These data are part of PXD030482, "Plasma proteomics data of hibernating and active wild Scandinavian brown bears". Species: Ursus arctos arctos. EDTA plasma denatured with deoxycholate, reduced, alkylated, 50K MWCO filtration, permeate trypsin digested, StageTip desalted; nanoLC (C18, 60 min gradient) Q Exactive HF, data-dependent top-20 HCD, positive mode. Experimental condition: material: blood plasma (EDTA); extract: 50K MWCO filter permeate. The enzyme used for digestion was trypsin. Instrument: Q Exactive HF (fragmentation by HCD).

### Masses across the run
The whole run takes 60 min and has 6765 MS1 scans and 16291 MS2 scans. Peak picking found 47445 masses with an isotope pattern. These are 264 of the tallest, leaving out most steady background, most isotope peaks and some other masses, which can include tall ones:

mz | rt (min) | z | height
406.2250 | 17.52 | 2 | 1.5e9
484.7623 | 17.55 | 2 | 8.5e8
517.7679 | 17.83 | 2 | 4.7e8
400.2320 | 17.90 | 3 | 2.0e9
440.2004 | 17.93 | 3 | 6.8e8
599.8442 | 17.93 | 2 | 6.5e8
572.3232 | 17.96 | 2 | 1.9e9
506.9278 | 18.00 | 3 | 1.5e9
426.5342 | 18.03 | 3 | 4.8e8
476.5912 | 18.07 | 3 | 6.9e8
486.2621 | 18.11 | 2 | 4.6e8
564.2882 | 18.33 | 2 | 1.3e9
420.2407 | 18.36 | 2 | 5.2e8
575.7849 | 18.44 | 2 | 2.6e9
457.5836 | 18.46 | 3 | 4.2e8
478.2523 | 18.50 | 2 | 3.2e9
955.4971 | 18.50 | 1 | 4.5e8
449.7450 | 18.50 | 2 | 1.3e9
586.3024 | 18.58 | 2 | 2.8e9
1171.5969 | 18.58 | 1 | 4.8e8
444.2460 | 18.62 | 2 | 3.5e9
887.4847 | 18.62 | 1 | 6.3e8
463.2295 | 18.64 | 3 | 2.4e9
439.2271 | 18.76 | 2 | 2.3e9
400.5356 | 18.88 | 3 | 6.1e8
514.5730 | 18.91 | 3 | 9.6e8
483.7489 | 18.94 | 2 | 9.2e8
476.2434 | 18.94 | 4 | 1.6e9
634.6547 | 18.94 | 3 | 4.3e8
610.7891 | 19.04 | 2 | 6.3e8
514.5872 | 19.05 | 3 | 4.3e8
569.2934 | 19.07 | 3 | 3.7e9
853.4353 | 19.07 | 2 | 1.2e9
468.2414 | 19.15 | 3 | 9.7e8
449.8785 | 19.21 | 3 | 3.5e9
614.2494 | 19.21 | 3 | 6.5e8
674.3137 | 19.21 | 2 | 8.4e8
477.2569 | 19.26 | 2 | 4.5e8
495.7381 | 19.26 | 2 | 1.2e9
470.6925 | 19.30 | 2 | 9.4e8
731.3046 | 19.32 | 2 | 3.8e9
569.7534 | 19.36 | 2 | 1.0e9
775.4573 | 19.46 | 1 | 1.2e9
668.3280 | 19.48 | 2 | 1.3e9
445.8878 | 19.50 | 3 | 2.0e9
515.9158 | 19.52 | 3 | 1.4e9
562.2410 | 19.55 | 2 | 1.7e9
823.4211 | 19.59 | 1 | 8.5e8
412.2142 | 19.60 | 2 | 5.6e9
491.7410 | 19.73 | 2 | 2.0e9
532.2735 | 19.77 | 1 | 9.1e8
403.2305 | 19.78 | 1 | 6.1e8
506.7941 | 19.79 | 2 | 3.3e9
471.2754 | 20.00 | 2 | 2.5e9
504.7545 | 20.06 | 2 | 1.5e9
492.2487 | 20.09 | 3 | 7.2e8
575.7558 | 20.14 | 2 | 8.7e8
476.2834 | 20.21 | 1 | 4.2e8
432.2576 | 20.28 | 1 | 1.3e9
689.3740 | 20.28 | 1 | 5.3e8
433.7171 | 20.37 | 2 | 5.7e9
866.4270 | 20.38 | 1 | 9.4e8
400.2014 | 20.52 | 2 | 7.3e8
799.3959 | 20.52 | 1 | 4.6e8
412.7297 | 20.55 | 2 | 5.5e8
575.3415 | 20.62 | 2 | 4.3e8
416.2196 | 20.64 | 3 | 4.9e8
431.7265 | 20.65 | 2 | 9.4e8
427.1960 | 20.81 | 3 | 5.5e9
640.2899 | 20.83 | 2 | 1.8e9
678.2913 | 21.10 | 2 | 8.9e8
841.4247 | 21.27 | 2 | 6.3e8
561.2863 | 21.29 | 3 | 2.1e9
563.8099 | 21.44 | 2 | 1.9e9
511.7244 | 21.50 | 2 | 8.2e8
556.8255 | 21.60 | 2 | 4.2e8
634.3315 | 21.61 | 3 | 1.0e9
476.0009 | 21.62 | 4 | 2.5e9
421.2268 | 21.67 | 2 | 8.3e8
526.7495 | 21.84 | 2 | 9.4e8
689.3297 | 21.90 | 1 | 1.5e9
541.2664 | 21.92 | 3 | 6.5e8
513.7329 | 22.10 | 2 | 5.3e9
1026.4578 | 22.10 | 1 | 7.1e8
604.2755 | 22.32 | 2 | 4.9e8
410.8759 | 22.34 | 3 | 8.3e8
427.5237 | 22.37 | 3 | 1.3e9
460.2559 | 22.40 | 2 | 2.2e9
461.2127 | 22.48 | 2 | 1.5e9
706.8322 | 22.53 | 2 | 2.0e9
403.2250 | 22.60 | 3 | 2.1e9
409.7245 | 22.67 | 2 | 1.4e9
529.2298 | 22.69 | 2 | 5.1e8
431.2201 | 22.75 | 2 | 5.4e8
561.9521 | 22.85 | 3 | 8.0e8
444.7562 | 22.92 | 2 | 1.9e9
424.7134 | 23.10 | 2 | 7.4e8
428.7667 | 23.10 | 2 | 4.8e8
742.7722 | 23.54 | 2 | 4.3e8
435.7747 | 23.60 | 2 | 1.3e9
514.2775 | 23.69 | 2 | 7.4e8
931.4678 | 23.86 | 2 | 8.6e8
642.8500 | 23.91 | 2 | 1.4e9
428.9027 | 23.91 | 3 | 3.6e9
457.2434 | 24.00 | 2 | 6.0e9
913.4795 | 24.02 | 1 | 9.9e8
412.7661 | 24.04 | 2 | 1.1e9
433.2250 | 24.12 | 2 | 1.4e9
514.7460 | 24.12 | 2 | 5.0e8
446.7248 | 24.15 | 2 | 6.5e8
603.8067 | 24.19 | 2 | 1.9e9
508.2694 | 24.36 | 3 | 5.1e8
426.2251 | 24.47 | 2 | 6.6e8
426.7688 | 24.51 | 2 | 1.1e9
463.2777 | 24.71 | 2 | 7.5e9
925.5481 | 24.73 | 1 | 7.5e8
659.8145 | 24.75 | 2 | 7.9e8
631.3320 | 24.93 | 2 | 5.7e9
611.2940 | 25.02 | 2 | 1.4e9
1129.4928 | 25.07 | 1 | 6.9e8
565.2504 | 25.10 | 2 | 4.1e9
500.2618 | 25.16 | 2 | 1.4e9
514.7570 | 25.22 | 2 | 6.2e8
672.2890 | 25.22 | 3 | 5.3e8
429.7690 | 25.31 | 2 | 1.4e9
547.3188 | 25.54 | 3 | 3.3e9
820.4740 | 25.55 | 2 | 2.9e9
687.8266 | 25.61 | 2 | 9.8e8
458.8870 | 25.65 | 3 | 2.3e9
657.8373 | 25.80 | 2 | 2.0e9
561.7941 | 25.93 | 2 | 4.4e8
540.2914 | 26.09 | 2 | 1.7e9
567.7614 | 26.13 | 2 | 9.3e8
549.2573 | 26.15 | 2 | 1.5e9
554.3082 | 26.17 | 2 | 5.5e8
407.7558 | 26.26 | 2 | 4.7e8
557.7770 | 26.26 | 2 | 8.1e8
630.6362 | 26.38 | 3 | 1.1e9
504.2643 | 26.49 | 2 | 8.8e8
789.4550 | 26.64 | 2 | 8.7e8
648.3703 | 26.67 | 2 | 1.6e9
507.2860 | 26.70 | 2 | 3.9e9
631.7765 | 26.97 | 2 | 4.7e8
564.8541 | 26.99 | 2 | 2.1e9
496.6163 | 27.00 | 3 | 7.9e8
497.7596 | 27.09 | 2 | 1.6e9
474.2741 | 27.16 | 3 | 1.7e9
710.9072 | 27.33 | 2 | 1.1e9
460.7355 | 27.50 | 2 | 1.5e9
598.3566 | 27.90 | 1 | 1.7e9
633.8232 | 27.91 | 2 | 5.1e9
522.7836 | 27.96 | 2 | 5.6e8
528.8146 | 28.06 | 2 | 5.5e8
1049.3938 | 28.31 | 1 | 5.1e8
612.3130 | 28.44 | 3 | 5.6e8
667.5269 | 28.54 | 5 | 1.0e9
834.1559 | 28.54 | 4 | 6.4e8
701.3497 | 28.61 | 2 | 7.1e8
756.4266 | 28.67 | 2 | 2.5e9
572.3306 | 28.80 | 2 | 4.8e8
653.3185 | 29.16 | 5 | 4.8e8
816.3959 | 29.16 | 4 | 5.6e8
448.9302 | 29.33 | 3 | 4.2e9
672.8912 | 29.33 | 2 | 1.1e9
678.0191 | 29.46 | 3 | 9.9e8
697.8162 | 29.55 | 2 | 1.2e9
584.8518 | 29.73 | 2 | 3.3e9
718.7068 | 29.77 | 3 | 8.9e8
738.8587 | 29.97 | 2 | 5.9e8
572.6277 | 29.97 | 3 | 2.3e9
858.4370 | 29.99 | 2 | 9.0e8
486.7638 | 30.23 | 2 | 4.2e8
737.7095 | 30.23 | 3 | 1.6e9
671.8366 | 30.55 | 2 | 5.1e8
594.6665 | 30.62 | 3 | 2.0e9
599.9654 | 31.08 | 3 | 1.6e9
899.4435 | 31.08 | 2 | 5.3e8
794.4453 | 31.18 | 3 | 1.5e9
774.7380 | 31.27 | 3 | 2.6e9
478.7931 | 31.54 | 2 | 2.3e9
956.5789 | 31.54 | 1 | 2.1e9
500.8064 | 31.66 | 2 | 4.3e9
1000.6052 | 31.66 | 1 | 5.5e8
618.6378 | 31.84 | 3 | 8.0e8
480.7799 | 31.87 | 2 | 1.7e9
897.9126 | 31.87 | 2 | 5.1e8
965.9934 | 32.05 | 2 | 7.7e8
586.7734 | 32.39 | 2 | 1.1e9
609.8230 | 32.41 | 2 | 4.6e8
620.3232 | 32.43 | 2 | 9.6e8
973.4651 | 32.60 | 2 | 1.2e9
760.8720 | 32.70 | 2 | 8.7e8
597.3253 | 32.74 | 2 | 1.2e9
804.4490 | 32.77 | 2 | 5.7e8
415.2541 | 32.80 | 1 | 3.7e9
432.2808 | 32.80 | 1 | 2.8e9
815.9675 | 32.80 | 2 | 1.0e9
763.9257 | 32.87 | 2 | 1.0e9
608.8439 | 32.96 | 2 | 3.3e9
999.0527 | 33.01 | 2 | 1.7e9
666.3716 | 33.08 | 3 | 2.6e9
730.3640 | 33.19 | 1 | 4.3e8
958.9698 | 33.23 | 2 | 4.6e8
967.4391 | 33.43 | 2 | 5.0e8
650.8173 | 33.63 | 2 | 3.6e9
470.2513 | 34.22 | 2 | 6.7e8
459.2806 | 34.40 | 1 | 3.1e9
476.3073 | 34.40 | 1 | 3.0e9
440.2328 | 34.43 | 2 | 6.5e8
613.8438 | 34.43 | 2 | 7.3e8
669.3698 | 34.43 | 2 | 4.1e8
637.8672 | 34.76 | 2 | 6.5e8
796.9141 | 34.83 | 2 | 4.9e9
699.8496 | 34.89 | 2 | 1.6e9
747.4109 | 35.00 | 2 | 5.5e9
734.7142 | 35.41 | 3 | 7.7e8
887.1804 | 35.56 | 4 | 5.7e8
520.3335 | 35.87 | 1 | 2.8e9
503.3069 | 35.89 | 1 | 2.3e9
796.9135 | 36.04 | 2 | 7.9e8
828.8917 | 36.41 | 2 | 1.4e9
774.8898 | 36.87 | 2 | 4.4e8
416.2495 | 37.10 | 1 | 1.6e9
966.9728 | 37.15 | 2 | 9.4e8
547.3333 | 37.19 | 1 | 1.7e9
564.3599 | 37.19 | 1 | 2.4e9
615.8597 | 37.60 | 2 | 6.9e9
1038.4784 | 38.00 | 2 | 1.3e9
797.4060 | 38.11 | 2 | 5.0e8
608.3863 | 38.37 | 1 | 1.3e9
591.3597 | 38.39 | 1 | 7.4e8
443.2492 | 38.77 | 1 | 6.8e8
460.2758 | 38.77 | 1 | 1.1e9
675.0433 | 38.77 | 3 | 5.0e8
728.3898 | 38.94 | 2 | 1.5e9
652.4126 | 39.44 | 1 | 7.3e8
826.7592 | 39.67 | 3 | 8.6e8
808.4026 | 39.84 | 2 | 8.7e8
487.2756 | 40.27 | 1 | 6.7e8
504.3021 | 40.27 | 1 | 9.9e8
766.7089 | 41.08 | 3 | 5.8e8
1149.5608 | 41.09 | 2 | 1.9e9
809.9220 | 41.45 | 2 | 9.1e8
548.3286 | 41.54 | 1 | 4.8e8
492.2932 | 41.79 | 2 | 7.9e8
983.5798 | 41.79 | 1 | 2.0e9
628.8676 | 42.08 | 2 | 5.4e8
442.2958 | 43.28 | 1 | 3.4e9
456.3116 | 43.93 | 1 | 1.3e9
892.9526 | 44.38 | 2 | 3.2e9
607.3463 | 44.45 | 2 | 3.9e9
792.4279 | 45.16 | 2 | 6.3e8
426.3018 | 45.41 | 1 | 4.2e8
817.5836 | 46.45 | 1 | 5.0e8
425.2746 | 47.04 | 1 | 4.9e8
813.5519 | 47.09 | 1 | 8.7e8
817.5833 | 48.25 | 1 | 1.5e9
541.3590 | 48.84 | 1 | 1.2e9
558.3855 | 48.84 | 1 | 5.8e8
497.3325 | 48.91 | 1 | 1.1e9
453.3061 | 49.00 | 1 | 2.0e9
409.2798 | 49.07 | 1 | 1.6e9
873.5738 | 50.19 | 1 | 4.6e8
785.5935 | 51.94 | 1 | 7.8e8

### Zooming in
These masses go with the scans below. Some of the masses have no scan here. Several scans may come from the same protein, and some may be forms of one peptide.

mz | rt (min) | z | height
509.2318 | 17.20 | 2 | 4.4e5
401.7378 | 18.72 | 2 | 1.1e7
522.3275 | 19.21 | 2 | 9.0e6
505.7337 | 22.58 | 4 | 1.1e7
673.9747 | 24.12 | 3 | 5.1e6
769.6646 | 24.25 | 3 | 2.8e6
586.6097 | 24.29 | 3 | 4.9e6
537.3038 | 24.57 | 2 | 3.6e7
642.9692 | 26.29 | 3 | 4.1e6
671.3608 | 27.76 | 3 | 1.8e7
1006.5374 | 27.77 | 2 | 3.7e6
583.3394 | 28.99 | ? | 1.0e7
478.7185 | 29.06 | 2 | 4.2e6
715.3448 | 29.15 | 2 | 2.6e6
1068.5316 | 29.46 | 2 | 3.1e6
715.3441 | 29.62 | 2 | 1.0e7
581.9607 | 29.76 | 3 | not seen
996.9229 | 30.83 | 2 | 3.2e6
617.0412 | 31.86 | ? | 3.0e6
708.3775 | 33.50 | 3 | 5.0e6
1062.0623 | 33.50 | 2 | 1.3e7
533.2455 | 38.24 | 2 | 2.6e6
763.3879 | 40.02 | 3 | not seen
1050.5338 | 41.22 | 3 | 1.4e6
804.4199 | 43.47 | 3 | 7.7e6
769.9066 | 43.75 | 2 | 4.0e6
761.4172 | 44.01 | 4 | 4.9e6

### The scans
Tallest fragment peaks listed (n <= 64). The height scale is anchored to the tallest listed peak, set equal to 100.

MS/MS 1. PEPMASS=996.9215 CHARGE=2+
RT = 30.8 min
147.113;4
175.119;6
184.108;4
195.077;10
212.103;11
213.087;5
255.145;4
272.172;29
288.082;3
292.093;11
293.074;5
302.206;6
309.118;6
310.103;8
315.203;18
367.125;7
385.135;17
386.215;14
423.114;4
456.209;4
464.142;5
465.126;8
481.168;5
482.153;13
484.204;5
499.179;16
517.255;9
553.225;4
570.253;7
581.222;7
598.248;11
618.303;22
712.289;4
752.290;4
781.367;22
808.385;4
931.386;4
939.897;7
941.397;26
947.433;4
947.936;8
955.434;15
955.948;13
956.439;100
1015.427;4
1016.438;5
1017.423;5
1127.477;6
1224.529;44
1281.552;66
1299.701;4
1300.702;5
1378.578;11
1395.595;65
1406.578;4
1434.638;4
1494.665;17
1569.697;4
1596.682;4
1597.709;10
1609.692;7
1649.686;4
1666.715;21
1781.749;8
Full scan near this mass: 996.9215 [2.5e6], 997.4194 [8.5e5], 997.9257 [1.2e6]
Ranked matches: {"NPDGDVNGPWC[Carbamidomethyl]YTMNPR": 0.99}
Protein: Plasminogen (PLG, A0A384BVT0, Ursus maritimus)
Matched peaks:
ion	m/z
y(1)	175.119
a(2)	184.108
b(2)-NH3	195.077
b(2)	212.103
internal-PD	213.087
y(2)-NH3	255.145
y(2)	272.172
internal-DGD	288.082
b(3)-H2O	309.118
b(3)-NH3	310.103
b(4)-NH3	367.125
internal-PDGD	385.135
y(3)	386.215
b(5)-H2O	481.168
b(5)-NH3	482.153
internal-PDGDV	484.204
b(5)	499.179
y(4)	517.255
a(6)	570.253
b(6)-NH3	581.222
b(6)	598.248
y(5)	618.303
b(7)	712.289
b(8)-NH3	752.290
y(6)	781.367
y(16)-NH3++	931.386
y(16)++	939.897
y(7)	941.397
y(8)	1127.477
y(9)	1224.529
y(10)	1281.552
y(11)-NH3	1378.578
y(11)	1395.595
y(12)	1494.665
y(13)	1609.692
y(14)-NH3	1649.686
y(14)	1666.715
y(15)	1781.749

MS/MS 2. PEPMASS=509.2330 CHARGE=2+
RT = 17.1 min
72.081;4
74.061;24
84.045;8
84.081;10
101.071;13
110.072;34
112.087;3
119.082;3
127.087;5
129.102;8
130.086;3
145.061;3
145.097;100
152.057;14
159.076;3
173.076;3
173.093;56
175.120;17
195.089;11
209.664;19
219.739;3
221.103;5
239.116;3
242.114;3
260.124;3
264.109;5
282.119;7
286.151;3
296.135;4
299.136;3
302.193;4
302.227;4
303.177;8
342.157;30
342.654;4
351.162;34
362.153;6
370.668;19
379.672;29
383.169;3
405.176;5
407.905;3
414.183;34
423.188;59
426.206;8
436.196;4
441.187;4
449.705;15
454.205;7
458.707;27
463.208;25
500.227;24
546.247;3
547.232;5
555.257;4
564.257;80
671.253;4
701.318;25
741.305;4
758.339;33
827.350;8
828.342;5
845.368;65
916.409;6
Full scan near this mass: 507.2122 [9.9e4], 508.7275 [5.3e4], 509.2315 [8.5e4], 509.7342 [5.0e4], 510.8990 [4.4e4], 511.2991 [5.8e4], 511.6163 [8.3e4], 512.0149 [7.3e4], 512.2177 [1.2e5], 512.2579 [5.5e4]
Ranked matches: {"TASGHTC[Carbamidomethyl]QR": 0.99}
Protein: Plasminogen (PLG, A0A384BVT0, Ursus maritimus)
Matched peaks:
ion	m/z
a(1)	74.061
Q-NH3 immonium	84.045
Q immonium	101.071
H immonium	110.072
R-NH3 immonium	112.087
internal-SG	145.061
a(2)	145.097
internal-AS	159.076
b(2)	173.093
y(1)	175.120
internal-GH	195.089
internal-HT-H2O	221.103
internal-HT	239.116
b(3)-H2O	242.114
b(3)	260.124
internal-SGH-H2O	264.109
internal-SGH	282.119
y(2)-NH3	286.151
internal-GHT	296.135
b(4)-H2O	299.136
y(2)	303.177
y(5)-H2O++	342.157
y(5)++	351.162
y(6)-H2O++	370.668
y(6)++	379.672
internal-SGHT	383.169
y(7)-H2O++	414.183
y(7)++	423.188
b(5)-H2O	436.196
y(8)-H2O++	449.705
b(5)	454.205
y(8)++	458.707
y(3)	463.208
prec-H2O++	500.227
y(4)-H2O	546.247
y(4)-NH3	547.232
b(6)	555.257
y(4)	564.257
y(5)	701.318
y(6)-NH3	741.305
y(6)	758.339
y(7)-NH3	828.342
y(7)	845.368
y(8)	916.409

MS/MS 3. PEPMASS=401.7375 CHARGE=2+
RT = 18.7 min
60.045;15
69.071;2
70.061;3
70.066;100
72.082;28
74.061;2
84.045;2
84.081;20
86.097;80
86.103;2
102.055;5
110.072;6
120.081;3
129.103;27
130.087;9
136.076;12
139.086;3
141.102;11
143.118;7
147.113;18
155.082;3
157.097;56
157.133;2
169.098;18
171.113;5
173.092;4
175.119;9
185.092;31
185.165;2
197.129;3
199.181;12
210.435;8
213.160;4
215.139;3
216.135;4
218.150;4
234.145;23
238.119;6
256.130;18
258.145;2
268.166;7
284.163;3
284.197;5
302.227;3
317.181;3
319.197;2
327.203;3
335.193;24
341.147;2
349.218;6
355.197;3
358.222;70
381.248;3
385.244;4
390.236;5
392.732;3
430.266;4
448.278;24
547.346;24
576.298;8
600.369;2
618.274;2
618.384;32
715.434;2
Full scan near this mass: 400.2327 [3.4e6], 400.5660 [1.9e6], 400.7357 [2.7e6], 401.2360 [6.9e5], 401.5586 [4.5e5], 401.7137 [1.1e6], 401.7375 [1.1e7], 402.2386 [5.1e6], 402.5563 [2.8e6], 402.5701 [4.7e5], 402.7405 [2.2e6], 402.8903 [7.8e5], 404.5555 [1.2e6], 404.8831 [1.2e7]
Ranked matches: {"SPAVLTSK": 0.99}
Protein: Plasminogen (PLG, A0A384BVT0, Ursus maritimus)
Matched peaks:
ion	m/z
a(1)	60.045
P immonium	70.066
V immonium	72.082
T immonium	74.061
K-NH3 immonium	84.081
L/I immonium	86.097
y(1)-H2O	129.103
y(1)-NH3	130.087
internal-PA-CO	141.102
internal-AV-CO	143.118
y(1)	147.113
a(2)	157.097
internal-PA	169.098
internal-AV	171.113
b(2)	185.092
internal-VL-CO	185.165
internal-LT-H2O	197.129
internal-VL	213.160
internal-LT	215.139
y(2)-H2O	216.135
y(2)	234.145
b(3)-H2O	238.119
b(3)	256.130
internal-PAV	268.166
internal-AVL	284.197
y(3)-H2O	317.181
a(4)	327.203
y(3)	335.193
y(7)-H2O++	349.218
b(4)	355.197
y(7)++	358.222
internal-PAVL	381.248
internal-AVLT	385.244
prec-H2O++	392.732
y(4)-H2O	430.266
y(4)	448.278
y(5)	547.346
y(6)-H2O	600.369
y(6)	618.384
y(7)	715.434

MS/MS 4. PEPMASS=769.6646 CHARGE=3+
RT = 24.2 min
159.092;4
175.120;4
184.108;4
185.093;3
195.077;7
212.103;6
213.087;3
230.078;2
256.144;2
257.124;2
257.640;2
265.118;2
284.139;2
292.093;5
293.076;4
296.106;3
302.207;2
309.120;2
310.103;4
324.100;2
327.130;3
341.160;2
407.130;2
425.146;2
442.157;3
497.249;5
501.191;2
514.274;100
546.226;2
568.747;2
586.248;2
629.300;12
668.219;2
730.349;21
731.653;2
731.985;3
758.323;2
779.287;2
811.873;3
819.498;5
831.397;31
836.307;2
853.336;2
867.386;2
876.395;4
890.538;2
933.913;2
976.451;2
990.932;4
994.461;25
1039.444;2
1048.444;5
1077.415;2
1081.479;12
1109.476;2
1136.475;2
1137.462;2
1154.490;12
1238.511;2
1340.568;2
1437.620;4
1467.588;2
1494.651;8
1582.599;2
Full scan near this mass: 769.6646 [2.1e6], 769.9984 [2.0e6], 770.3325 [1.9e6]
Ranked matches: {"NPDNDEKGPWC[Carbamidomethyl]YTTDPNQR": 0.99}
Protein: Plasminogen (PLG, A0A384BVT0, Ursus maritimus)
Matched peaks:
ion	m/z
W immonium	159.092
y(1)	175.120
a(2)	184.108
internal-PD-CO	185.093
b(2)-NH3	195.077
b(2)	212.103
internal-PD	213.087
internal-DN	230.078
internal-PW-CO	256.144
y(4)++	257.640
internal-YT	265.118
internal-PW	284.139
internal-C[Carbamidomethyl]Y-CO	296.106
b(3)-H2O	309.120
b(3)-NH3	310.103
internal-C[Carbamidomethyl]Y	324.100
b(3)	327.130
internal-GPW	341.160
internal-PDND	442.157
y(4)-NH3	497.249
internal-GPWC[Carbamidomethyl]	501.191
y(4)	514.274
y(5)	629.300
b(6)-NH3	668.219
y(6)	730.349
y(18)+++	731.653
y(18)+++ M+1	731.985
y(13)++	811.873
y(7)	831.397
b(8)-NH3	853.336
y(14)-H2O++	867.386
y(14)++	876.395
y(15)++	933.913
y(8)-H2O	976.451
y(16)++	990.932
y(8)	994.461
y(17)-H2O++	1039.444
y(17)++	1048.444
b(10)-NH3	1136.475
y(9)-NH3	1137.462
y(9)	1154.490
y(10)	1340.568
y(11)	1437.620
y(12)	1494.651

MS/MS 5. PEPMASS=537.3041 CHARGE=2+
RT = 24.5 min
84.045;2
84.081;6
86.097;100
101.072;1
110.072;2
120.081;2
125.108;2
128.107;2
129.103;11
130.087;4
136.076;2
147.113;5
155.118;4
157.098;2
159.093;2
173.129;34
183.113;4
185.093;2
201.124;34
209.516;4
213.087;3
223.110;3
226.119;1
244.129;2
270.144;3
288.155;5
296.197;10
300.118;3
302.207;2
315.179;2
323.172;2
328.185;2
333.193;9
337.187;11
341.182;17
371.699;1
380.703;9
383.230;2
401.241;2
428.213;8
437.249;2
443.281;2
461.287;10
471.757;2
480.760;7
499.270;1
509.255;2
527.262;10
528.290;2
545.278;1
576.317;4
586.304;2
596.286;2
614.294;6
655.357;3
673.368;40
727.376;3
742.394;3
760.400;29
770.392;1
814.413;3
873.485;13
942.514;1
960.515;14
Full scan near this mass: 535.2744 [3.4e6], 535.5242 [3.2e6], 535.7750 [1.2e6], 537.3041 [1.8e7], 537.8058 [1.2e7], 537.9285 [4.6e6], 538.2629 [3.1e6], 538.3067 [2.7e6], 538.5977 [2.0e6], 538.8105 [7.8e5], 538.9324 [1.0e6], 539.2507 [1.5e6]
Ranked matches: {"LSLSPDKWK": 0.99}
Protein: Ig-like domain-containing protein (A0A452QAK1, Ursus americanus)
Matched peaks:
ion	m/z
K-NH3 immonium	84.081
L/I immonium	86.097
y(1)-H2O	129.103
y(1)-NH3	130.087
y(1)	147.113
internal-SP-CO	157.098
W immonium	159.093
a(2)	173.129
b(2)-H2O	183.113
internal-SP	185.093
b(2)	201.124
internal-PD	213.087
internal-DK	244.129
internal-SLS-H2O	270.144
internal-SLS	288.155
b(3)-H2O	296.197
internal-SPD	300.118
y(2)-H2O	315.179
y(5)-H2O++	328.185
y(2)	333.193
y(5)++	337.187
internal-PDK	341.182
y(6)-H2O++	371.699
y(6)++	380.703
b(4)-H2O	383.230
b(4)	401.241
internal-SPDK	428.213
y(7)++	437.249
y(3)	461.287
y(8)-H2O++	471.757
y(8)++	480.760
internal-PDKW	527.262
y(4)	576.317
y(5)-H2O	655.357
y(5)	673.368
y(6)-H2O	742.394
y(6)	760.400
y(7)	873.485
y(8)-H2O	942.514
y(8)	960.515

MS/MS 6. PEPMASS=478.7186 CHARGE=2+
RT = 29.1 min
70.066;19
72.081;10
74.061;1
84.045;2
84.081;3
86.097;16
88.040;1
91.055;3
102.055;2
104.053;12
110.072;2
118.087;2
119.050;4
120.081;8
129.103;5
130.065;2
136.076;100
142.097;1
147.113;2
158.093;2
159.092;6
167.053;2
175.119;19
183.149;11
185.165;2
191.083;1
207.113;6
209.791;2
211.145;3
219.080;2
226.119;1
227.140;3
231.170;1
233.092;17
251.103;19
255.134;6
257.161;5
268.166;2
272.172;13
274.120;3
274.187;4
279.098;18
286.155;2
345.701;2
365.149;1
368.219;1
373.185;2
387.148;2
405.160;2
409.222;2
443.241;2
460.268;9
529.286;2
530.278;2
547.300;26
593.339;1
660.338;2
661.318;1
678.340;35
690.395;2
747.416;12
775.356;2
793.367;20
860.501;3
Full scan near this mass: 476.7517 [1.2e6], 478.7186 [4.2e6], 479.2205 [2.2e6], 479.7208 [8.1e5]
Ranked matches: {"YDMSWVR": 0.99}
Protein: a variant or close relative of Ig-like domain-containing protein (A0A452Q8Q7, Ursus americanus)
Matched peaks:
ion	m/z
V immonium	72.081
D immonium	88.040
M immonium	104.053
Y immonium	136.076
y(1)-NH3	158.093
W immonium	159.092
y(1)	175.119
internal-MS-CO	191.083
internal-MS	219.080
a(2)	251.103
y(2)-NH3	257.161
internal-SW	274.120
y(2)	274.187
b(2)	279.098
internal-WV	286.155
internal-SWV	373.185
internal-MSW-H2O	387.148
internal-MSW	405.160
y(3)-NH3	443.241
y(3)	460.268
y(4)-H2O	529.286
y(4)-NH3	530.278
y(4)	547.300
y(5)-NH3	661.318
y(5)	678.340
y(6)-H2O	775.356
y(6)	793.367

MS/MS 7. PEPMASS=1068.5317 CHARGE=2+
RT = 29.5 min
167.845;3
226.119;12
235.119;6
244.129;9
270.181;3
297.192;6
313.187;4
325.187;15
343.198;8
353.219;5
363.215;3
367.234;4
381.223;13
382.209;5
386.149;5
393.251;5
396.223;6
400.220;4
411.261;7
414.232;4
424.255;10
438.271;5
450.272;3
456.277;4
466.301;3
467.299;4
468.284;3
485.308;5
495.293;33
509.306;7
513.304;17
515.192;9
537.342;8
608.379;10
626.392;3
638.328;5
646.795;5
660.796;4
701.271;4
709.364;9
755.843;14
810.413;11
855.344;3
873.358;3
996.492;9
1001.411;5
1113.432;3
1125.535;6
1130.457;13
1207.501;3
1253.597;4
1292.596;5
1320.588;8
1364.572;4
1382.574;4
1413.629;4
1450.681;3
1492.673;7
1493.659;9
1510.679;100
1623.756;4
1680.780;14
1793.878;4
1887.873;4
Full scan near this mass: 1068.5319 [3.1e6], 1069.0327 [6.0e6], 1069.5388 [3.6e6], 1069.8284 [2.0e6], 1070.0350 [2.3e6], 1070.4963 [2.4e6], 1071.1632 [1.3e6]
Ranked matches: {"AATVLGIPC[Carbamidomethyl]QEWTAQEPHK": 0.99}
Protein: Plasminogen (PLG, A0A384BVT0, Ursus maritimus)
Matched peaks:
ion	m/z
b(3)-H2O	226.119
internal-PH	235.119
b(3)	244.129
internal-VLG	270.181
b(4)-H2O	325.187
b(4)	343.198
y(3)-H2O	363.215
y(3)	381.223
internal-PC[Carbamidomethyl]Q	386.149
b(5)-H2O	438.271
b(5)	456.277
a(6)	485.308
b(6)-H2O	495.293
b(6)	513.304
internal-PC[Carbamidomethyl]QE	515.192
b(7)-H2O	608.379
b(7)	626.392
y(5)	638.328
internal-PC[Carbamidomethyl]QEW	701.271
y(6)	709.364
y(12)++	755.843
y(7)	810.413
y(8)	996.492
y(9)	1125.535
y(10)	1253.597
y(11)	1413.629
y(12)-H2O	1492.673
y(12)-NH3	1493.659
y(12)	1510.679
y(13)	1623.756
y(14)	1680.780
y(15)	1793.878

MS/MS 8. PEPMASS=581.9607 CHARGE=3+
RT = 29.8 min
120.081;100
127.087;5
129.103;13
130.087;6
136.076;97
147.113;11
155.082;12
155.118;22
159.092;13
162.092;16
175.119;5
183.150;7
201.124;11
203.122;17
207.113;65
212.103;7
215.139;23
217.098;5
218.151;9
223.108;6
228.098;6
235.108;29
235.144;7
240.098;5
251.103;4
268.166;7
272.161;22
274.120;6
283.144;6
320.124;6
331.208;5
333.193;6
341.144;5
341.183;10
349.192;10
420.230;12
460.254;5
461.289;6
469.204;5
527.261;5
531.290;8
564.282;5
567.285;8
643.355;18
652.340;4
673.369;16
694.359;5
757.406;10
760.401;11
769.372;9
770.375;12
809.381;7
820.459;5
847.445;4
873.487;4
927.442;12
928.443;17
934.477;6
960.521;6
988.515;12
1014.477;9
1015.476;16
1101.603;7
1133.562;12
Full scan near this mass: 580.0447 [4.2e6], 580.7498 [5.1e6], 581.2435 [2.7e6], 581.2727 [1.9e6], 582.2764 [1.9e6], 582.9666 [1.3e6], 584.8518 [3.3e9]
Against scan 5, this peptide measures about 670.27 Da heavier. Recurring here: that scan's y(1), y(2), y(3), y(5), y(6) and y(7).
Ranked matches: {"YAASSYLS[Formyl]LSPDKWK": 0.70, "YAAS[Formyl]SYLSLSPDKWK": 0.10, "YAASS[Formyl]YLSLSPDKWK": 0.10}
Protein: Ig-like domain-containing protein (A0A452QAK1, Ursus americanus)
Matched peaks, taking the likeliest candidate:
ion	m/z
y(1)-H2O	129.103
y(1)-NH3	130.087
Y immonium	136.076
y(1)	147.113
W immonium	159.092
a(2)	207.113
b(2)-H2O	217.098
b(2)	235.108
y(2)	333.193
internal-PDK	341.183
y(3)	461.289
internal-PDKW	527.261
y(5)	673.369
y(6)	760.401
y(7)	873.487
y(8)	988.515
y(9)	1101.603

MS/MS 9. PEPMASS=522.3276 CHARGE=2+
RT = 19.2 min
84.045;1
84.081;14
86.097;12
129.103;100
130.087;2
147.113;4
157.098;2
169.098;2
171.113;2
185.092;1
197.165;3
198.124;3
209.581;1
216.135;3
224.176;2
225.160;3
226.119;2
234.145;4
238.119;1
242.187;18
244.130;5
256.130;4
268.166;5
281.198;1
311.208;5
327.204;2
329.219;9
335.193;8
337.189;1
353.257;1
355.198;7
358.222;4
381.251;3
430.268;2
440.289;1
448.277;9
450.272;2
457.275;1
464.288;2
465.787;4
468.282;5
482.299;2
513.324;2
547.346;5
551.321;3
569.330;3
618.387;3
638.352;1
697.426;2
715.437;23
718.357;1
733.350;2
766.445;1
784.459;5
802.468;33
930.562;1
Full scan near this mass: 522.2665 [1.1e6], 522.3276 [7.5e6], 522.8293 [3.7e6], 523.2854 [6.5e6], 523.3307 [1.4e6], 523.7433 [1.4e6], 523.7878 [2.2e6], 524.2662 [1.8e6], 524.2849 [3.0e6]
Relative to scan 3, the neutral mass is about 241.18 Da heavier. Recurring here: scan 3's y(1), y(2), y(3), y(4), y(5), y(6), y(7) and y(7)++.
Ranked matches: {"LKSPAVLTSK": 0.99}
Protein: Plasminogen (PLG, A0A384BVT0, Ursus maritimus)
Matched peaks:
ion	m/z
K-NH3 immonium	84.081
L/I immonium	86.097
y(1)-H2O	129.103
y(1)-NH3	130.087
y(1)	147.113
internal-SP-CO	157.098
internal-PA	169.098
internal-AV	171.113
internal-SP	185.092
y(2)-H2O	216.135
b(2)-H2O	224.176
b(2)-NH3	225.160
y(2)	234.145
internal-SPA-H2O	238.119
b(2)	242.187
internal-SPA	256.130
internal-PAV	268.166
b(3)-H2O	311.208
b(3)	329.219
y(3)	335.193
internal-SPAV	355.198
y(7)++	358.222
internal-PAVL	381.251
y(4)-H2O	430.268
y(4)	448.277
y(9)-NH3++	457.275
y(9)++	465.787
internal-PAVLT	482.299
prec-H2O++	513.324
y(5)	547.346
internal-PAVLTS	569.330
y(6)	618.387
y(7)-H2O	697.426
y(7)	715.437
y(8)-H2O	784.459
y(8)	802.468
y(9)	930.562

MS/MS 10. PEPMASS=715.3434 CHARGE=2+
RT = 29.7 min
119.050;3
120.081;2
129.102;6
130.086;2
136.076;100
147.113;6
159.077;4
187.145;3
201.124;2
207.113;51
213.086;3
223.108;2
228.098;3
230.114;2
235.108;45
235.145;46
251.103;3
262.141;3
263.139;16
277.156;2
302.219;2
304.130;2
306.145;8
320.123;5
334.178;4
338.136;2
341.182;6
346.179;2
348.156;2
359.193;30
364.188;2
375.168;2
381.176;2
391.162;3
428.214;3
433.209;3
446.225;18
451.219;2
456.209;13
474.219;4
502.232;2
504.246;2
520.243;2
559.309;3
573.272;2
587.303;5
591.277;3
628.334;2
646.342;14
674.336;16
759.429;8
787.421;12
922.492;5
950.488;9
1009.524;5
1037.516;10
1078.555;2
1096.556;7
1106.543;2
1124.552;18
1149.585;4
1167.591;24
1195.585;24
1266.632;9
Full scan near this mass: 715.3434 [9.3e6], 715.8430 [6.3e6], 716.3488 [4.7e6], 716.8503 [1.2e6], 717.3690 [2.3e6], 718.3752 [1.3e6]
Ranked matches: {"YAASS[Formyl]YLSLSPDK": 0.55, "YAASSYLS[Formyl]LSPDK": 0.20, "YAASSYLSLS[Formyl]PDK": 0.05}
Protein: Ig-like domain-containing protein (A0A452QAK1, Ursus americanus), if the peptide is right
Matched peaks, taking the likeliest candidate:
ion	m/z
y(1)-H2O	129.102
y(1)-NH3	130.086
Y immonium	136.076
y(1)	147.113
internal-AS	159.077
internal-LS	201.124
a(2)	207.113
internal-PD	213.086
internal-AAS	230.114
b(2)	235.108
y(2)	262.141
internal-YL	277.156
b(3)	306.145
y(3)-H2O	341.182
internal-YLS-H2O	346.179
y(3)	359.193
internal-YLS	364.188
b(4)-H2O	375.168
y(4)-H2O	428.214
y(4)	446.225
y(5)	559.309
y(6)-H2O	628.334
y(6)	646.342
y(7)	759.429
y(8)	922.492
y(9)	1037.516
y(10)-H2O	1106.543
y(10)	1124.552
y(11)	1195.585
y(12)	1266.632

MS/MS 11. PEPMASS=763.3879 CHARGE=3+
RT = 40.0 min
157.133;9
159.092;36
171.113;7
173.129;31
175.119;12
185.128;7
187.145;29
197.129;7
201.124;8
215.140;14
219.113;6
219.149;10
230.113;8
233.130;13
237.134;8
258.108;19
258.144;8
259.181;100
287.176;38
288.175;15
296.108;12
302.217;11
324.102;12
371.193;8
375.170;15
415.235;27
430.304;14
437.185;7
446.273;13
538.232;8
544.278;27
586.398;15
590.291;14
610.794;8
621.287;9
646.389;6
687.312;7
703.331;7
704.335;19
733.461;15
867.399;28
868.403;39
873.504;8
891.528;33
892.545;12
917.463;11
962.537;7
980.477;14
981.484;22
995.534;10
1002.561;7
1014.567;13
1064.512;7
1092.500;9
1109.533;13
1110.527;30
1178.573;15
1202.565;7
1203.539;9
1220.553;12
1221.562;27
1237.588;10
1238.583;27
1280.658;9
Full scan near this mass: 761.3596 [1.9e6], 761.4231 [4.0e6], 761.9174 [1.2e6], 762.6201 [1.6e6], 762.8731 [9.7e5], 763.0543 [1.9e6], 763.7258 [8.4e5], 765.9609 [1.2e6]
Ranked matches: {"TLC[Carbamidomethyl]YITGWGDTQGTFGVGLLK as its M+1 isotope": 0.90}
Protein: Plasminogen (PLG, A0A384BVT0, Ursus maritimus)
Matched peaks:
ion	m/z
W immonium	159.092
y(3)++	187.145
b(2)-H2O	197.129
b(2)	215.140
b(3)	375.170
y(4)	430.304
internal-LC[Carbamidomethyl]Y	437.185
y(9)++	446.273
b(4)	538.232
y(6)	586.398
y(7)	733.461
y(9)	891.528
y(10)-NH3	1002.561

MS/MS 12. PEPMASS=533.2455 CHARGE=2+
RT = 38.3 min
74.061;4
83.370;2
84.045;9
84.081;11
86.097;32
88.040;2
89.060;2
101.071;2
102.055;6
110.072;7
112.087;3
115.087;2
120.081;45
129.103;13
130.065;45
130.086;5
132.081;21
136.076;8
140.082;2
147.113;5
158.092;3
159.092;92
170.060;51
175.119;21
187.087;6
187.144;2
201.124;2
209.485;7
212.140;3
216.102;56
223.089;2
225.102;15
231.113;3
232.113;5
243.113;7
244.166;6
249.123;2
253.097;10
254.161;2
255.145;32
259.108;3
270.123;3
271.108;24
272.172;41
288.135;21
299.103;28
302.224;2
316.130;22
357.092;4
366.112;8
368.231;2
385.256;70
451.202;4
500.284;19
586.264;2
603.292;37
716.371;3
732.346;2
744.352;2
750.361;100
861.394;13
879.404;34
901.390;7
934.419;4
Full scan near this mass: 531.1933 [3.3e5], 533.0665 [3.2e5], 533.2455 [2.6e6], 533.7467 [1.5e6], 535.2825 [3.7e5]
Ranked matches: {"WEFCDIPR": 0.99}
Protein: Plasminogen (PLG, A0A384BVT0, Ursus maritimus)
Matched peaks:
ion	m/z
E-H2O immonium	84.045
L/I immonium	86.097
D immonium	88.040
E immonium	102.055
R-NH3 immonium	112.087
F immonium	120.081
y(1)-NH3	158.092
W immonium	159.092
y(1)	175.119
y(2)-H2O	254.161
y(2)-NH3	255.145
y(2)	272.172
a(2)	288.135
b(2)	316.130
internal-FCD	366.112
y(3)-NH3	368.231
y(3)	385.256
y(4)	500.284
y(5)-NH3	586.264
y(5)	603.292
y(6)-H2O	732.346
y(6)	750.361
y(7)-H2O	861.394
y(7)	879.404

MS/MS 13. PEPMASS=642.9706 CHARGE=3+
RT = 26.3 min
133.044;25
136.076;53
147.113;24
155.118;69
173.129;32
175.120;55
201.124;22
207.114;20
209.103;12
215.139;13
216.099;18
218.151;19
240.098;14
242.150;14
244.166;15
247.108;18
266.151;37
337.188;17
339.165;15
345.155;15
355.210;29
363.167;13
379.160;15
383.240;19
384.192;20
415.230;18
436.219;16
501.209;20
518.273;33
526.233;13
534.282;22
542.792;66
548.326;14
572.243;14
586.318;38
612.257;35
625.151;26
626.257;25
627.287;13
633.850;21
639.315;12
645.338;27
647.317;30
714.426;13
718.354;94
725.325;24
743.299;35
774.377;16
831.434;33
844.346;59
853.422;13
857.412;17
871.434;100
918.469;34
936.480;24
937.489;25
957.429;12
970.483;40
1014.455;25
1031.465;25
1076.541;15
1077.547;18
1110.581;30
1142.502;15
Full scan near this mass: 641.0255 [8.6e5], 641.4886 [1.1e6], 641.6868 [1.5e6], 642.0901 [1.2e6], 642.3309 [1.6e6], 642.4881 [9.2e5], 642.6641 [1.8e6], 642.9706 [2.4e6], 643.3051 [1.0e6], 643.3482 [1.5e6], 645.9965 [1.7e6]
Ranked matches: {"TPERFPNAGLTMNYC[Carbamidomethyl]R": 0.90}
Protein: Plasminogen (PLG, A0A384BVT0, Ursus maritimus)
Matched peaks:
ion	m/z
C(cam) immonium	133.044
Y immonium	136.076
y(1)	175.120
y(4)	612.257
y(5)	743.299
y(6)	844.346
y(7)	957.429
b(9)	970.483
y(8)	1014.455

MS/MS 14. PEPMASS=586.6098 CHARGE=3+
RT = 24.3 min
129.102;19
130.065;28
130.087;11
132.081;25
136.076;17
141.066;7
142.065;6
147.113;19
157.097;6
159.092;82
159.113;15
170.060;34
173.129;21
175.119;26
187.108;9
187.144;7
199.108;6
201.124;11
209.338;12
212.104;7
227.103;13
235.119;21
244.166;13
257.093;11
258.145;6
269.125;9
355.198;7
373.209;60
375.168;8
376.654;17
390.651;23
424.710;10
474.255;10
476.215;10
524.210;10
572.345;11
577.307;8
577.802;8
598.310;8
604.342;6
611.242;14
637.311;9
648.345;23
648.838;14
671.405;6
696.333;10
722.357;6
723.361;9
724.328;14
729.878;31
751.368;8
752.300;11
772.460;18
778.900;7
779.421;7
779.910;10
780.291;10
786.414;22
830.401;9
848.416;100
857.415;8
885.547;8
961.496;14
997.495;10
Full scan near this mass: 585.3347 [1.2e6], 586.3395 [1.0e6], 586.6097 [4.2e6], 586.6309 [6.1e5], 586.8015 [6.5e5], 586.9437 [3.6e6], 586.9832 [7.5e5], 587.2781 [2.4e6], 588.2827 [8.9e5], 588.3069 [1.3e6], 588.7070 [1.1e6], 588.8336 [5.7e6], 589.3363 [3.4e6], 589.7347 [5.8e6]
Ranked matches: {"WSDSSPHIPNYTPEK": 0.99}
Protein: Plasminogen (PLG, A0A384BVT0, Ursus maritimus)
Matched peaks:
ion	m/z
y(1)-H2O	129.102
y(1)-NH3	130.087
Y immonium	136.076
y(1)	147.113
W immonium	159.092
y(3)++	187.108
y(2)-H2O	258.145
y(3)-H2O	355.198
y(3)	373.209
internal-PNY	375.168
y(7)++	424.710
y(4)	474.255
internal-PNYT	476.215
y(10)++	598.310
y(6)	751.368
y(7)-H2O	830.401
y(7)	848.416
y(8)	961.496

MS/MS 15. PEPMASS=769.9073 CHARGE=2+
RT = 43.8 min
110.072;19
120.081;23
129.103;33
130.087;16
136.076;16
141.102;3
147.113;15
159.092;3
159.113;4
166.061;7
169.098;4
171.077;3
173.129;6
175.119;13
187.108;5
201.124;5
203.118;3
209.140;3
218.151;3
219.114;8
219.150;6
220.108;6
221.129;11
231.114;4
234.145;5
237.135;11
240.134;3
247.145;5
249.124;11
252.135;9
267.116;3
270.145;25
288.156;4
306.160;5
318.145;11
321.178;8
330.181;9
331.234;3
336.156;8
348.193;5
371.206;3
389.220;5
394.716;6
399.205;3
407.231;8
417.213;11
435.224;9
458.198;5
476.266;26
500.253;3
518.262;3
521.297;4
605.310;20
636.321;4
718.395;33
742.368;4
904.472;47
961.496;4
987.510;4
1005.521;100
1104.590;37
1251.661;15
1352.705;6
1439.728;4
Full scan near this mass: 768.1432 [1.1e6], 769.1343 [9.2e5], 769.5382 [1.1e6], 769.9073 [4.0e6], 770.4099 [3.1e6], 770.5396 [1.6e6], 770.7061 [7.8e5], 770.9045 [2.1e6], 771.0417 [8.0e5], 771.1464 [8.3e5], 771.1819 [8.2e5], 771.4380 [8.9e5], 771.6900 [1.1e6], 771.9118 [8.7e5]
Ranked matches: {"VSTFVTWIEGIMR": 0.99}
Protein: Plasminogen (PLG, A0A384BVT0, Ursus maritimus)
Matched peaks:
ion	m/z
F immonium	120.081
W immonium	159.092
a(2)	159.113
b(2)-H2O	169.098
internal-VT-CO	173.129
y(1)	175.119
b(2)	187.108
internal-VT	201.124
internal-FV-CO	219.150
internal-TF-CO	221.129
internal-TF-H2O	231.114
internal-FV	247.145
internal-TF	249.124
b(3)-H2O	270.145
b(3)	288.156
y(2)	306.160
internal-STF-H2O	318.145
internal-TFV-H2O	330.181
internal-STF	336.156
internal-TFV	348.193
a(4)	407.231
b(4)-H2O	417.213
b(4)	435.224
y(4)	476.266
y(5)	605.310
y(6)	718.395
y(7)	904.472
y(8)-H2O	987.510
y(8)	1005.521
y(9)	1104.590
y(10)	1251.661
y(11)	1352.705
y(12)	1439.728

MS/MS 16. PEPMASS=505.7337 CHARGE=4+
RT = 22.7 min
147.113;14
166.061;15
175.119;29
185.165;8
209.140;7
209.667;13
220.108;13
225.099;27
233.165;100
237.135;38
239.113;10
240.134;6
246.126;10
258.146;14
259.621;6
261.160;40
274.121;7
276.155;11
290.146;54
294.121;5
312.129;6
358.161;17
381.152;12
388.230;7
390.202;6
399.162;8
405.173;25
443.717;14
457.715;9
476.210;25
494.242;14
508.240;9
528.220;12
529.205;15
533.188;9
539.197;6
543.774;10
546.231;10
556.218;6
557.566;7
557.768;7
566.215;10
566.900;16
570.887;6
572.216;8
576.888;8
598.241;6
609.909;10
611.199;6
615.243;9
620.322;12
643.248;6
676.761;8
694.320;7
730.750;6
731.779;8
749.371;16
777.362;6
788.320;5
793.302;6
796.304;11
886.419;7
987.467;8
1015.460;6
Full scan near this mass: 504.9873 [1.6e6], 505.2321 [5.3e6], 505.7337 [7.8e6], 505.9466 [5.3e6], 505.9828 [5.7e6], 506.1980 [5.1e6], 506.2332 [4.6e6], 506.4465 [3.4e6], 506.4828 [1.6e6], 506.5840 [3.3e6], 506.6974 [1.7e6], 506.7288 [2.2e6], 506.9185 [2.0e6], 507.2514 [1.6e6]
Ranked matches: {"SHSSFS[Formyl]C[Carbamidomethyl]LVTHEGSTVEK": 0.65, "SHSSFSC[Carbamidomethyl]LVT[Formyl]HEGSTVEK": 0.25}
Protein: Ig-like domain-containing protein (A0A452QAK1, Ursus americanus)
Matched peaks, taking the likeliest candidate:
ion	m/z
y(1)	147.113
b(2)	225.099
y(2)-H2O	258.146
y(2)	276.155
b(3)-H2O	294.121
b(3)	312.129
b(4)-H2O	381.152
b(4)	399.162
y(8)++	443.717
y(9)++	494.242
b(5)-H2O	528.220
y(10)++	543.774
b(5)	546.231
y(6)	620.322
b(6)-H2O	643.248
y(7)	749.371
y(8)	886.419
y(9)	987.467

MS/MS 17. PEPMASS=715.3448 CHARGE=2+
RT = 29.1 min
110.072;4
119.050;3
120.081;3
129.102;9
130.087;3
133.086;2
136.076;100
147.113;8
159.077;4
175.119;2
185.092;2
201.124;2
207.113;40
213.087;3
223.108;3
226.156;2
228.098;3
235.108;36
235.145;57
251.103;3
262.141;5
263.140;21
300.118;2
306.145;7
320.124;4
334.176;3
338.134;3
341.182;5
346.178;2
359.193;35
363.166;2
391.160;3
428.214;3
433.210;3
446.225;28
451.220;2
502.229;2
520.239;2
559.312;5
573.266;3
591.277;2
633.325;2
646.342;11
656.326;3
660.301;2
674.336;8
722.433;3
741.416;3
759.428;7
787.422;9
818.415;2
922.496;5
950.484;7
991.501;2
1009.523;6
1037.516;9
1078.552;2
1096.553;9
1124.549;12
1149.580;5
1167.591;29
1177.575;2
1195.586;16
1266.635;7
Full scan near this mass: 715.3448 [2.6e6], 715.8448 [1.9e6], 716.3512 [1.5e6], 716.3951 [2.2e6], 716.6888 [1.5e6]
Ranked matches: {"YAASSYLS[Formyl]LSPDK": 0.45, "YAAS[Formyl]SYLSLSPDK": 0.30, "YAASS[Formyl]YLSLSPDK": 0.10}
Protein: Ig-like domain-containing protein (A0A452QAK1, Ursus americanus)
Matched peaks, taking the likeliest candidate:
ion	m/z
y(1)-H2O	129.102
y(1)-NH3	130.087
Y immonium	136.076
y(1)	147.113
internal-AS	159.077
internal-SP	185.092
internal-LS	201.124
a(2)	207.113
internal-PD	213.087
internal-SY-CO	223.108
b(2)	235.108
internal-SY	251.103
y(2)	262.141
internal-SPD	300.118
b(3)	306.145
internal-SSY-H2O	320.124
internal-SSY	338.134
y(3)-H2O	341.182
y(3)	359.193
y(4)-H2O	428.214
y(4)	446.225
internal-SSYL	451.220
y(5)	559.312
y(6)-H2O	656.326
y(6)	674.336
y(7)	787.422
y(8)	950.484
y(9)	1037.516
y(10)	1124.549
y(11)-H2O	1177.575
y(11)	1195.586

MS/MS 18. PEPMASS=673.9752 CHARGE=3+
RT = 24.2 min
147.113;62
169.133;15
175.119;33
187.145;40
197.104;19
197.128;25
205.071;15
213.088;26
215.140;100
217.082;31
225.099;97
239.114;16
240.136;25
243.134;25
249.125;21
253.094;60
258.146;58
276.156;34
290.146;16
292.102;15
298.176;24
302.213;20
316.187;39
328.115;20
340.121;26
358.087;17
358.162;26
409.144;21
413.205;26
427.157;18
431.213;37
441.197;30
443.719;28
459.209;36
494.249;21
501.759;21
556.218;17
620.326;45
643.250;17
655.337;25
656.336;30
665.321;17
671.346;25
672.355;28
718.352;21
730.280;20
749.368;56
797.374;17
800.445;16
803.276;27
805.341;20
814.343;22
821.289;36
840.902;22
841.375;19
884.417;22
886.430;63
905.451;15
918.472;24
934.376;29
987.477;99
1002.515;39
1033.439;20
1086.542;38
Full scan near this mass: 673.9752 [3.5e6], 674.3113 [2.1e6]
Ranked matches: {"S[Formyl]HSSFSC[Carbamidomethyl]LVTHEGSTVEK": 0.55, "[Formyl]-SHSSFSC[Carbamidomethyl]LVTHEGSTVEK": 0.30}
Protein: Ig-like domain-containing protein (A0A452QAK1, Ursus americanus)
Matched peaks, taking the likeliest candidate:
ion	m/z
y(1)	147.113
a(2)	225.099
internal-TH	239.114
b(2)	253.094
y(2)-H2O	258.146
y(2)	276.156
b(3)	340.121
b(4)-H2O	409.144
b(4)	427.157
y(8)++	443.719
b(5)-H2O	556.218
y(6)	620.326
b(6)-H2O	643.250
y(7)	749.368
y(14)++	797.374
b(7)-H2O	803.276
b(15)-H2O++	814.343
b(7)	821.289
y(15)++	840.902
y(16)++	884.417
y(8)	886.430
b(8)	934.376
y(9)	987.477
b(9)	1033.439
y(10)	1086.542

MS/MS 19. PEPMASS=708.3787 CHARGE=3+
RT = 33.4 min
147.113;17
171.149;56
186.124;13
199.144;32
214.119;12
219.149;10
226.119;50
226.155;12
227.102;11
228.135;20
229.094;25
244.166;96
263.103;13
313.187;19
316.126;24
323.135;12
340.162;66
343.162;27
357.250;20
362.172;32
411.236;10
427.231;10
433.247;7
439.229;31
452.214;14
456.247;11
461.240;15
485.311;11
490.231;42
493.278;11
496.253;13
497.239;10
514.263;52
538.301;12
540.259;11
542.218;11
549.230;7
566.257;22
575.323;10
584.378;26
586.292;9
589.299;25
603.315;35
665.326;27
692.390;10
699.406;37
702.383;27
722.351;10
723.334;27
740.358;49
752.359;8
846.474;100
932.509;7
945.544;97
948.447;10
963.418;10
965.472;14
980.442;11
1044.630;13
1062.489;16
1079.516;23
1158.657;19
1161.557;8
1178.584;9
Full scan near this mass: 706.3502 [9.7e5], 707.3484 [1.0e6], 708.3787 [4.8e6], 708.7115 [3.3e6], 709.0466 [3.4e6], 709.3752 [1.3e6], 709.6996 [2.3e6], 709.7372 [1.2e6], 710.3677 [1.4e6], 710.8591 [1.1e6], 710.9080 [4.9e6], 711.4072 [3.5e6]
Ranked matches: {"VVNNSPEPQNVVFDVQIPK": 0.99}
Protein: Inter-alpha-trypsin inhibitor heavy chain 2 (ITIH2, A0A452R691, Ursus americanus)
Matched peaks:
ion	m/z
y(1)	147.113
a(2)	171.149
internal-VN-CO	186.124
b(2)	199.144
internal-VN	214.119
internal-PQ	226.119
y(2)-H2O	226.155
internal-PE	227.102
internal-VQ	228.135
internal-NN	229.094
y(2)	244.166
internal-FD	263.103
b(3)	313.187
internal-NNS	316.126
internal-PQN	340.162
internal-DVQ	343.162
y(3)	357.250
internal-VFD	362.172
b(4)	427.231
internal-PQNV	439.229
internal-PEPQ	452.214
internal-DVQI	456.247
internal-VVFD	461.240
y(4)	485.311
internal-FDVQ	490.231
b(5)-H2O	496.253
b(5)-NH3	497.239
b(5)	514.263
internal-PQNVV	538.301
internal-PEPQN	566.257
y(5)	584.378
internal-PEPQNV	665.326
y(12)++	692.390
y(6)	699.406
b(7)-H2O	722.351
b(7)-NH3	723.334
b(7)	740.358
y(7)	846.474
y(8)	945.544
b(9)-NH3	948.447
b(9)	965.472
b(10)-NH3	1062.489
b(10)	1079.516
y(10)	1158.657
b(11)-NH3	1161.557
b(11)	1178.584

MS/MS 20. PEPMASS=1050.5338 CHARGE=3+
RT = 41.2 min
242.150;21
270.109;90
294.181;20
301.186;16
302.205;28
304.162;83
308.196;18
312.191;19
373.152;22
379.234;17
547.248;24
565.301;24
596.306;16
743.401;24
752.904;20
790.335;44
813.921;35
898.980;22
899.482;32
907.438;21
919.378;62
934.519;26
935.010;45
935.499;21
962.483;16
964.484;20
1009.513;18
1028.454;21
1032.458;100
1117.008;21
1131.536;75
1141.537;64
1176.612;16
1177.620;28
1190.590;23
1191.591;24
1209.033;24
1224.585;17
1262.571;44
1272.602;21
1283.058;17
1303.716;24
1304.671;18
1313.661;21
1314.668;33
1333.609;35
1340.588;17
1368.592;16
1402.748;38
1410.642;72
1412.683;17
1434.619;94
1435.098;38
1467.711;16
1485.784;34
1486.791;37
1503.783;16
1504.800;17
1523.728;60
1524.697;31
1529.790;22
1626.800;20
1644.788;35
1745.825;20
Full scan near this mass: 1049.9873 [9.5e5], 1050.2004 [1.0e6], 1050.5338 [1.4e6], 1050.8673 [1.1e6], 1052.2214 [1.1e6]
Ranked matches: {"TILQ[Deamidated]MSLEHHIVTPLTAMVIENEAGDER as its M+1 isotope": 0.75, "TILQMSLEHHIVTPLTAMVIENEAGDER as its M+2 isotope": 0.10}
Protein: Inter-alpha-trypsin inhibitor heavy chain 2 (ITIH2, A0A452R691, Ursus americanus)
Matched peaks, taking the likeliest candidate:
ion	m/z
internal-TPL-H2O	294.181
y(2)	304.162
internal-TPL	312.191
y(5)	547.248
b(10)++	596.306
b(13)++	752.904
y(7)	790.335
b(16)-H2O++	899.482
y(8)	919.378
b(17)-H2O++	935.010
b(17)-NH3++	935.499
b(18)++	1009.513
y(9)	1032.458
y(10)	1131.536
b(10)	1191.591
y(11)	1262.571
y(23)-NH3++	1272.602
b(11)	1304.671
y(12)	1333.609
y(26)++	1467.711
b(13)-H2O	1486.791
b(13)	1504.800
y(15)-H2O	1626.800
y(15)	1644.788
y(16)	1745.825

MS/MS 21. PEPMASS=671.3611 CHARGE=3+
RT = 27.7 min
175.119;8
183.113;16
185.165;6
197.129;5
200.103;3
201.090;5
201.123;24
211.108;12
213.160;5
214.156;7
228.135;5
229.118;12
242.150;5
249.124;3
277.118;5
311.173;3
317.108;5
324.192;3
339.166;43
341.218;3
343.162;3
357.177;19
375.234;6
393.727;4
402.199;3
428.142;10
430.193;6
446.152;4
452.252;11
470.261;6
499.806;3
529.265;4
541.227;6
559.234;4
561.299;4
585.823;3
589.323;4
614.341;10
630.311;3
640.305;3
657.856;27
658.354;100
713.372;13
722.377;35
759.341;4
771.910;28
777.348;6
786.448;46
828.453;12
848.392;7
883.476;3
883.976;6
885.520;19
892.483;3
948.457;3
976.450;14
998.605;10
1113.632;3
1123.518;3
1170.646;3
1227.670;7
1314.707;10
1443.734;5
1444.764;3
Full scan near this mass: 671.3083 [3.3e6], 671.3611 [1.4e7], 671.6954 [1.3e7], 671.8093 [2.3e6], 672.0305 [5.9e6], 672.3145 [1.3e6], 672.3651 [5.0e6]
Ranked matches: {"EVQLVESEGDLVKPGGSLR": 0.90}
Protein: a variant or close relative of Ig-like domain-containing protein (A0A452Q8Q7, Ursus americanus)
Matched peaks:
ion	m/z
y(1)	175.119
internal-LV-CO	185.165
a(2)	201.123
b(2)-H2O	211.108
internal-LV	213.160
internal-QL-CO	214.156
internal-VQ	228.135
b(2)	229.118
internal-QL	242.150
b(3)-H2O	339.166
internal-VQL	341.218
b(3)	357.177
y(3)	375.234
b(4)-H2O	452.252
b(4)	470.261
y(12)++	614.341
y(13)++	657.856
y(14)-H2O++	713.372
y(14)++	722.377
y(15)++	771.910
y(16)++	828.453
y(17)-H2O++	883.476
y(17)-NH3++	883.976
y(17)++	892.483
y(12)	1227.670
y(13)	1314.707
y(14)	1443.734

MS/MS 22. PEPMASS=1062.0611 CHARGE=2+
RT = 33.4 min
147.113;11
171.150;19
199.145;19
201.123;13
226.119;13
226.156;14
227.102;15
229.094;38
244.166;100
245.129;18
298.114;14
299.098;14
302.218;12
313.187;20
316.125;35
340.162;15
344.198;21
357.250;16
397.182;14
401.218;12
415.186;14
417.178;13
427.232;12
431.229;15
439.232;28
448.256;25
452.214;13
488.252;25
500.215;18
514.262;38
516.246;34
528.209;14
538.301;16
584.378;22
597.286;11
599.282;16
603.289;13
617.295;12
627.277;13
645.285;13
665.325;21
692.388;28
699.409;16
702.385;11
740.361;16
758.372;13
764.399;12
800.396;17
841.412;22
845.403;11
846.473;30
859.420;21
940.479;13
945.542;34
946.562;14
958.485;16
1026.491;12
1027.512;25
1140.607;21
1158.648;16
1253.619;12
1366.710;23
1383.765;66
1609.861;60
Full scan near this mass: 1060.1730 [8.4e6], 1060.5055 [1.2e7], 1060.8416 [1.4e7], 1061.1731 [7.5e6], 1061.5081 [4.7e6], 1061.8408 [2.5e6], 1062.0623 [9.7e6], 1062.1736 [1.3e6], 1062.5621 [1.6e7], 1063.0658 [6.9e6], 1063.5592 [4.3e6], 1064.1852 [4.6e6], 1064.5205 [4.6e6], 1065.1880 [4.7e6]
The same neutral mass as scan 19, in a different charge state and at about the same time. Recurring here: scan 19's y(2), y(3), y(5), y(6), y(7), y(8), y(10) and y(12)++.
Ranked matches: {"VVNNSPEPQNVVFDVQIPK": 0.99}
Protein: Inter-alpha-trypsin inhibitor heavy chain 2 (ITIH2, A0A452R691, Ursus americanus)
Matched peaks:
ion	m/z
y(1)	147.113
a(2)	171.150
b(2)	199.145
internal-PQ	226.119
y(2)-H2O	226.156
internal-PE	227.102
internal-NN	229.094
y(2)	244.166
internal-NNS-H2O	298.114
b(3)	313.187
internal-NNS	316.125
internal-PQN	340.162
y(3)	357.250
b(4)	427.232
internal-PQNV	439.232
internal-PEPQ	452.214
b(5)	514.262
internal-PQNVV	538.301
y(5)	584.378
internal-PEPQNV	665.325
y(12)++	692.388
y(6)	699.409
b(7)	740.361
y(7)	846.473
y(8)	945.542
y(10)	1158.648
y(12)	1383.765
y(14)	1609.861

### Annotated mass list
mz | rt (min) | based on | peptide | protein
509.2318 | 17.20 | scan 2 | TASGHTC[Carbamidomethyl]QR | PLG
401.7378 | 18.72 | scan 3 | SPAVLTSK | PLG
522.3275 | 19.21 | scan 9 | LKSPAVLTSK | PLG
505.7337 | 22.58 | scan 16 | SHSSFS[Formyl]C[Carbamidomethyl]LVTHEGSTVEK (site uncertain) | Ig-like domain-containing protein (A0A452QAK1)
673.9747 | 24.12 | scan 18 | S[Formyl]HSSFSC[Carbamidomethyl]LVTHEGSTVEK (site uncertain) | Ig-like domain-containing protein (A0A452QAK1)
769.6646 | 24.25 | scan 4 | NPDNDEKGPWC[Carbamidomethyl]YTTDPNQR | PLG
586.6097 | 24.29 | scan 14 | WSDSSPHIPNYTPEK | PLG
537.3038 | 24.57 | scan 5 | LSLSPDKWK | Ig-like domain-containing protein (A0A452QAK1)
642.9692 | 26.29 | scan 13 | TPERFPNAGLTMNYC[Carbamidomethyl]R | PLG
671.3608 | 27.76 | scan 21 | EVQLVESEGDLVKPGGSLR | a variant or close relative of Ig-like domain-containing protein (A0A452Q8Q7)
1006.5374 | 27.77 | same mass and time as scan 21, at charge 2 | EVQLVESEGDLVKPGGSLR | a variant or close relative of Ig-like domain-containing protein (A0A452Q8Q7)
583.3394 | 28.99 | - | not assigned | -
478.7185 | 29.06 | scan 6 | YDMSWVR | a variant or close relative of Ig-like domain-containing protein (A0A452Q8Q7)
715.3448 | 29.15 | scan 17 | YAASSYLS[Formyl]LSPDK (site uncertain) | Ig-like domain-containing protein (A0A452QAK1)
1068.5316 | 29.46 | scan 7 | AATVLGIPC[Carbamidomethyl]QEWTAQEPHK | PLG
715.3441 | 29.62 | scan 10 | YAASS[Formyl]YLSLSPDK (uncertain) | Ig-like domain-containing protein (A0A452QAK1), if the peptide is right
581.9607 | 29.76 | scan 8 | YAASSYLS[Formyl]LSPDKWK (site uncertain) | Ig-like domain-containing protein (A0A452QAK1)
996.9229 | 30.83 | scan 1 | NPDGDVNGPWC[Carbamidomethyl]YTMNPR | PLG
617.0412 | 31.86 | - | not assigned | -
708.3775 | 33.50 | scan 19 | VVNNSPEPQNVVFDVQIPK | ITIH2
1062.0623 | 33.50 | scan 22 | VVNNSPEPQNVVFDVQIPK | ITIH2
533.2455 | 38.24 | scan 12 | WEFCDIPR | PLG
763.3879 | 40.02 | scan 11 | TLC[Carbamidomethyl]YITGWGDTQGTFGVGLLK as its M+1 isotope | PLG
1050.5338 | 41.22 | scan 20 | TILQ[Deamidated]MSLEHHIVTPLTAMVIENEAGDER as its M+1 isotope (uncertain) | ITIH2
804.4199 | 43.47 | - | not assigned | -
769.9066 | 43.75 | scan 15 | VSTFVTWIEGIMR | PLG
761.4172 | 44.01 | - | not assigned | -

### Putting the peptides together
- Scans 1, 2, 3, 4, 7, 9, 11, 12, 13, 14 and 15: 11 peptides of Plasminogen (PLG, A0A384BVT0, Ursus maritimus). These scans cover residues 127-141, 154-172, 254-261, 290-298, 414-429, 496-514, 535-551, 673-682, 699-719 and 798-810 of its 812 residues.
- Scans 5, 8, 16, 17 and 18: 4 peptides of Ig-like domain-containing protein (A0A452QAK1, Ursus americanus). These scans cover residues 138-170 of its 178 residues. Scan 10 may belong here too.
- Scans 6 and 21: 2 peptides of Ig-like domain-containing protein (A0A452Q8Q7, Ursus americanus) or of its close relatives.
- Scans 19, 20 and 22: 2 peptides of Inter-alpha-trypsin inhibitor heavy chain 2 (ITIH2, A0A452R691, Ursus americanus). These scans cover residues 94-112 and 611-638 of its 946 residues.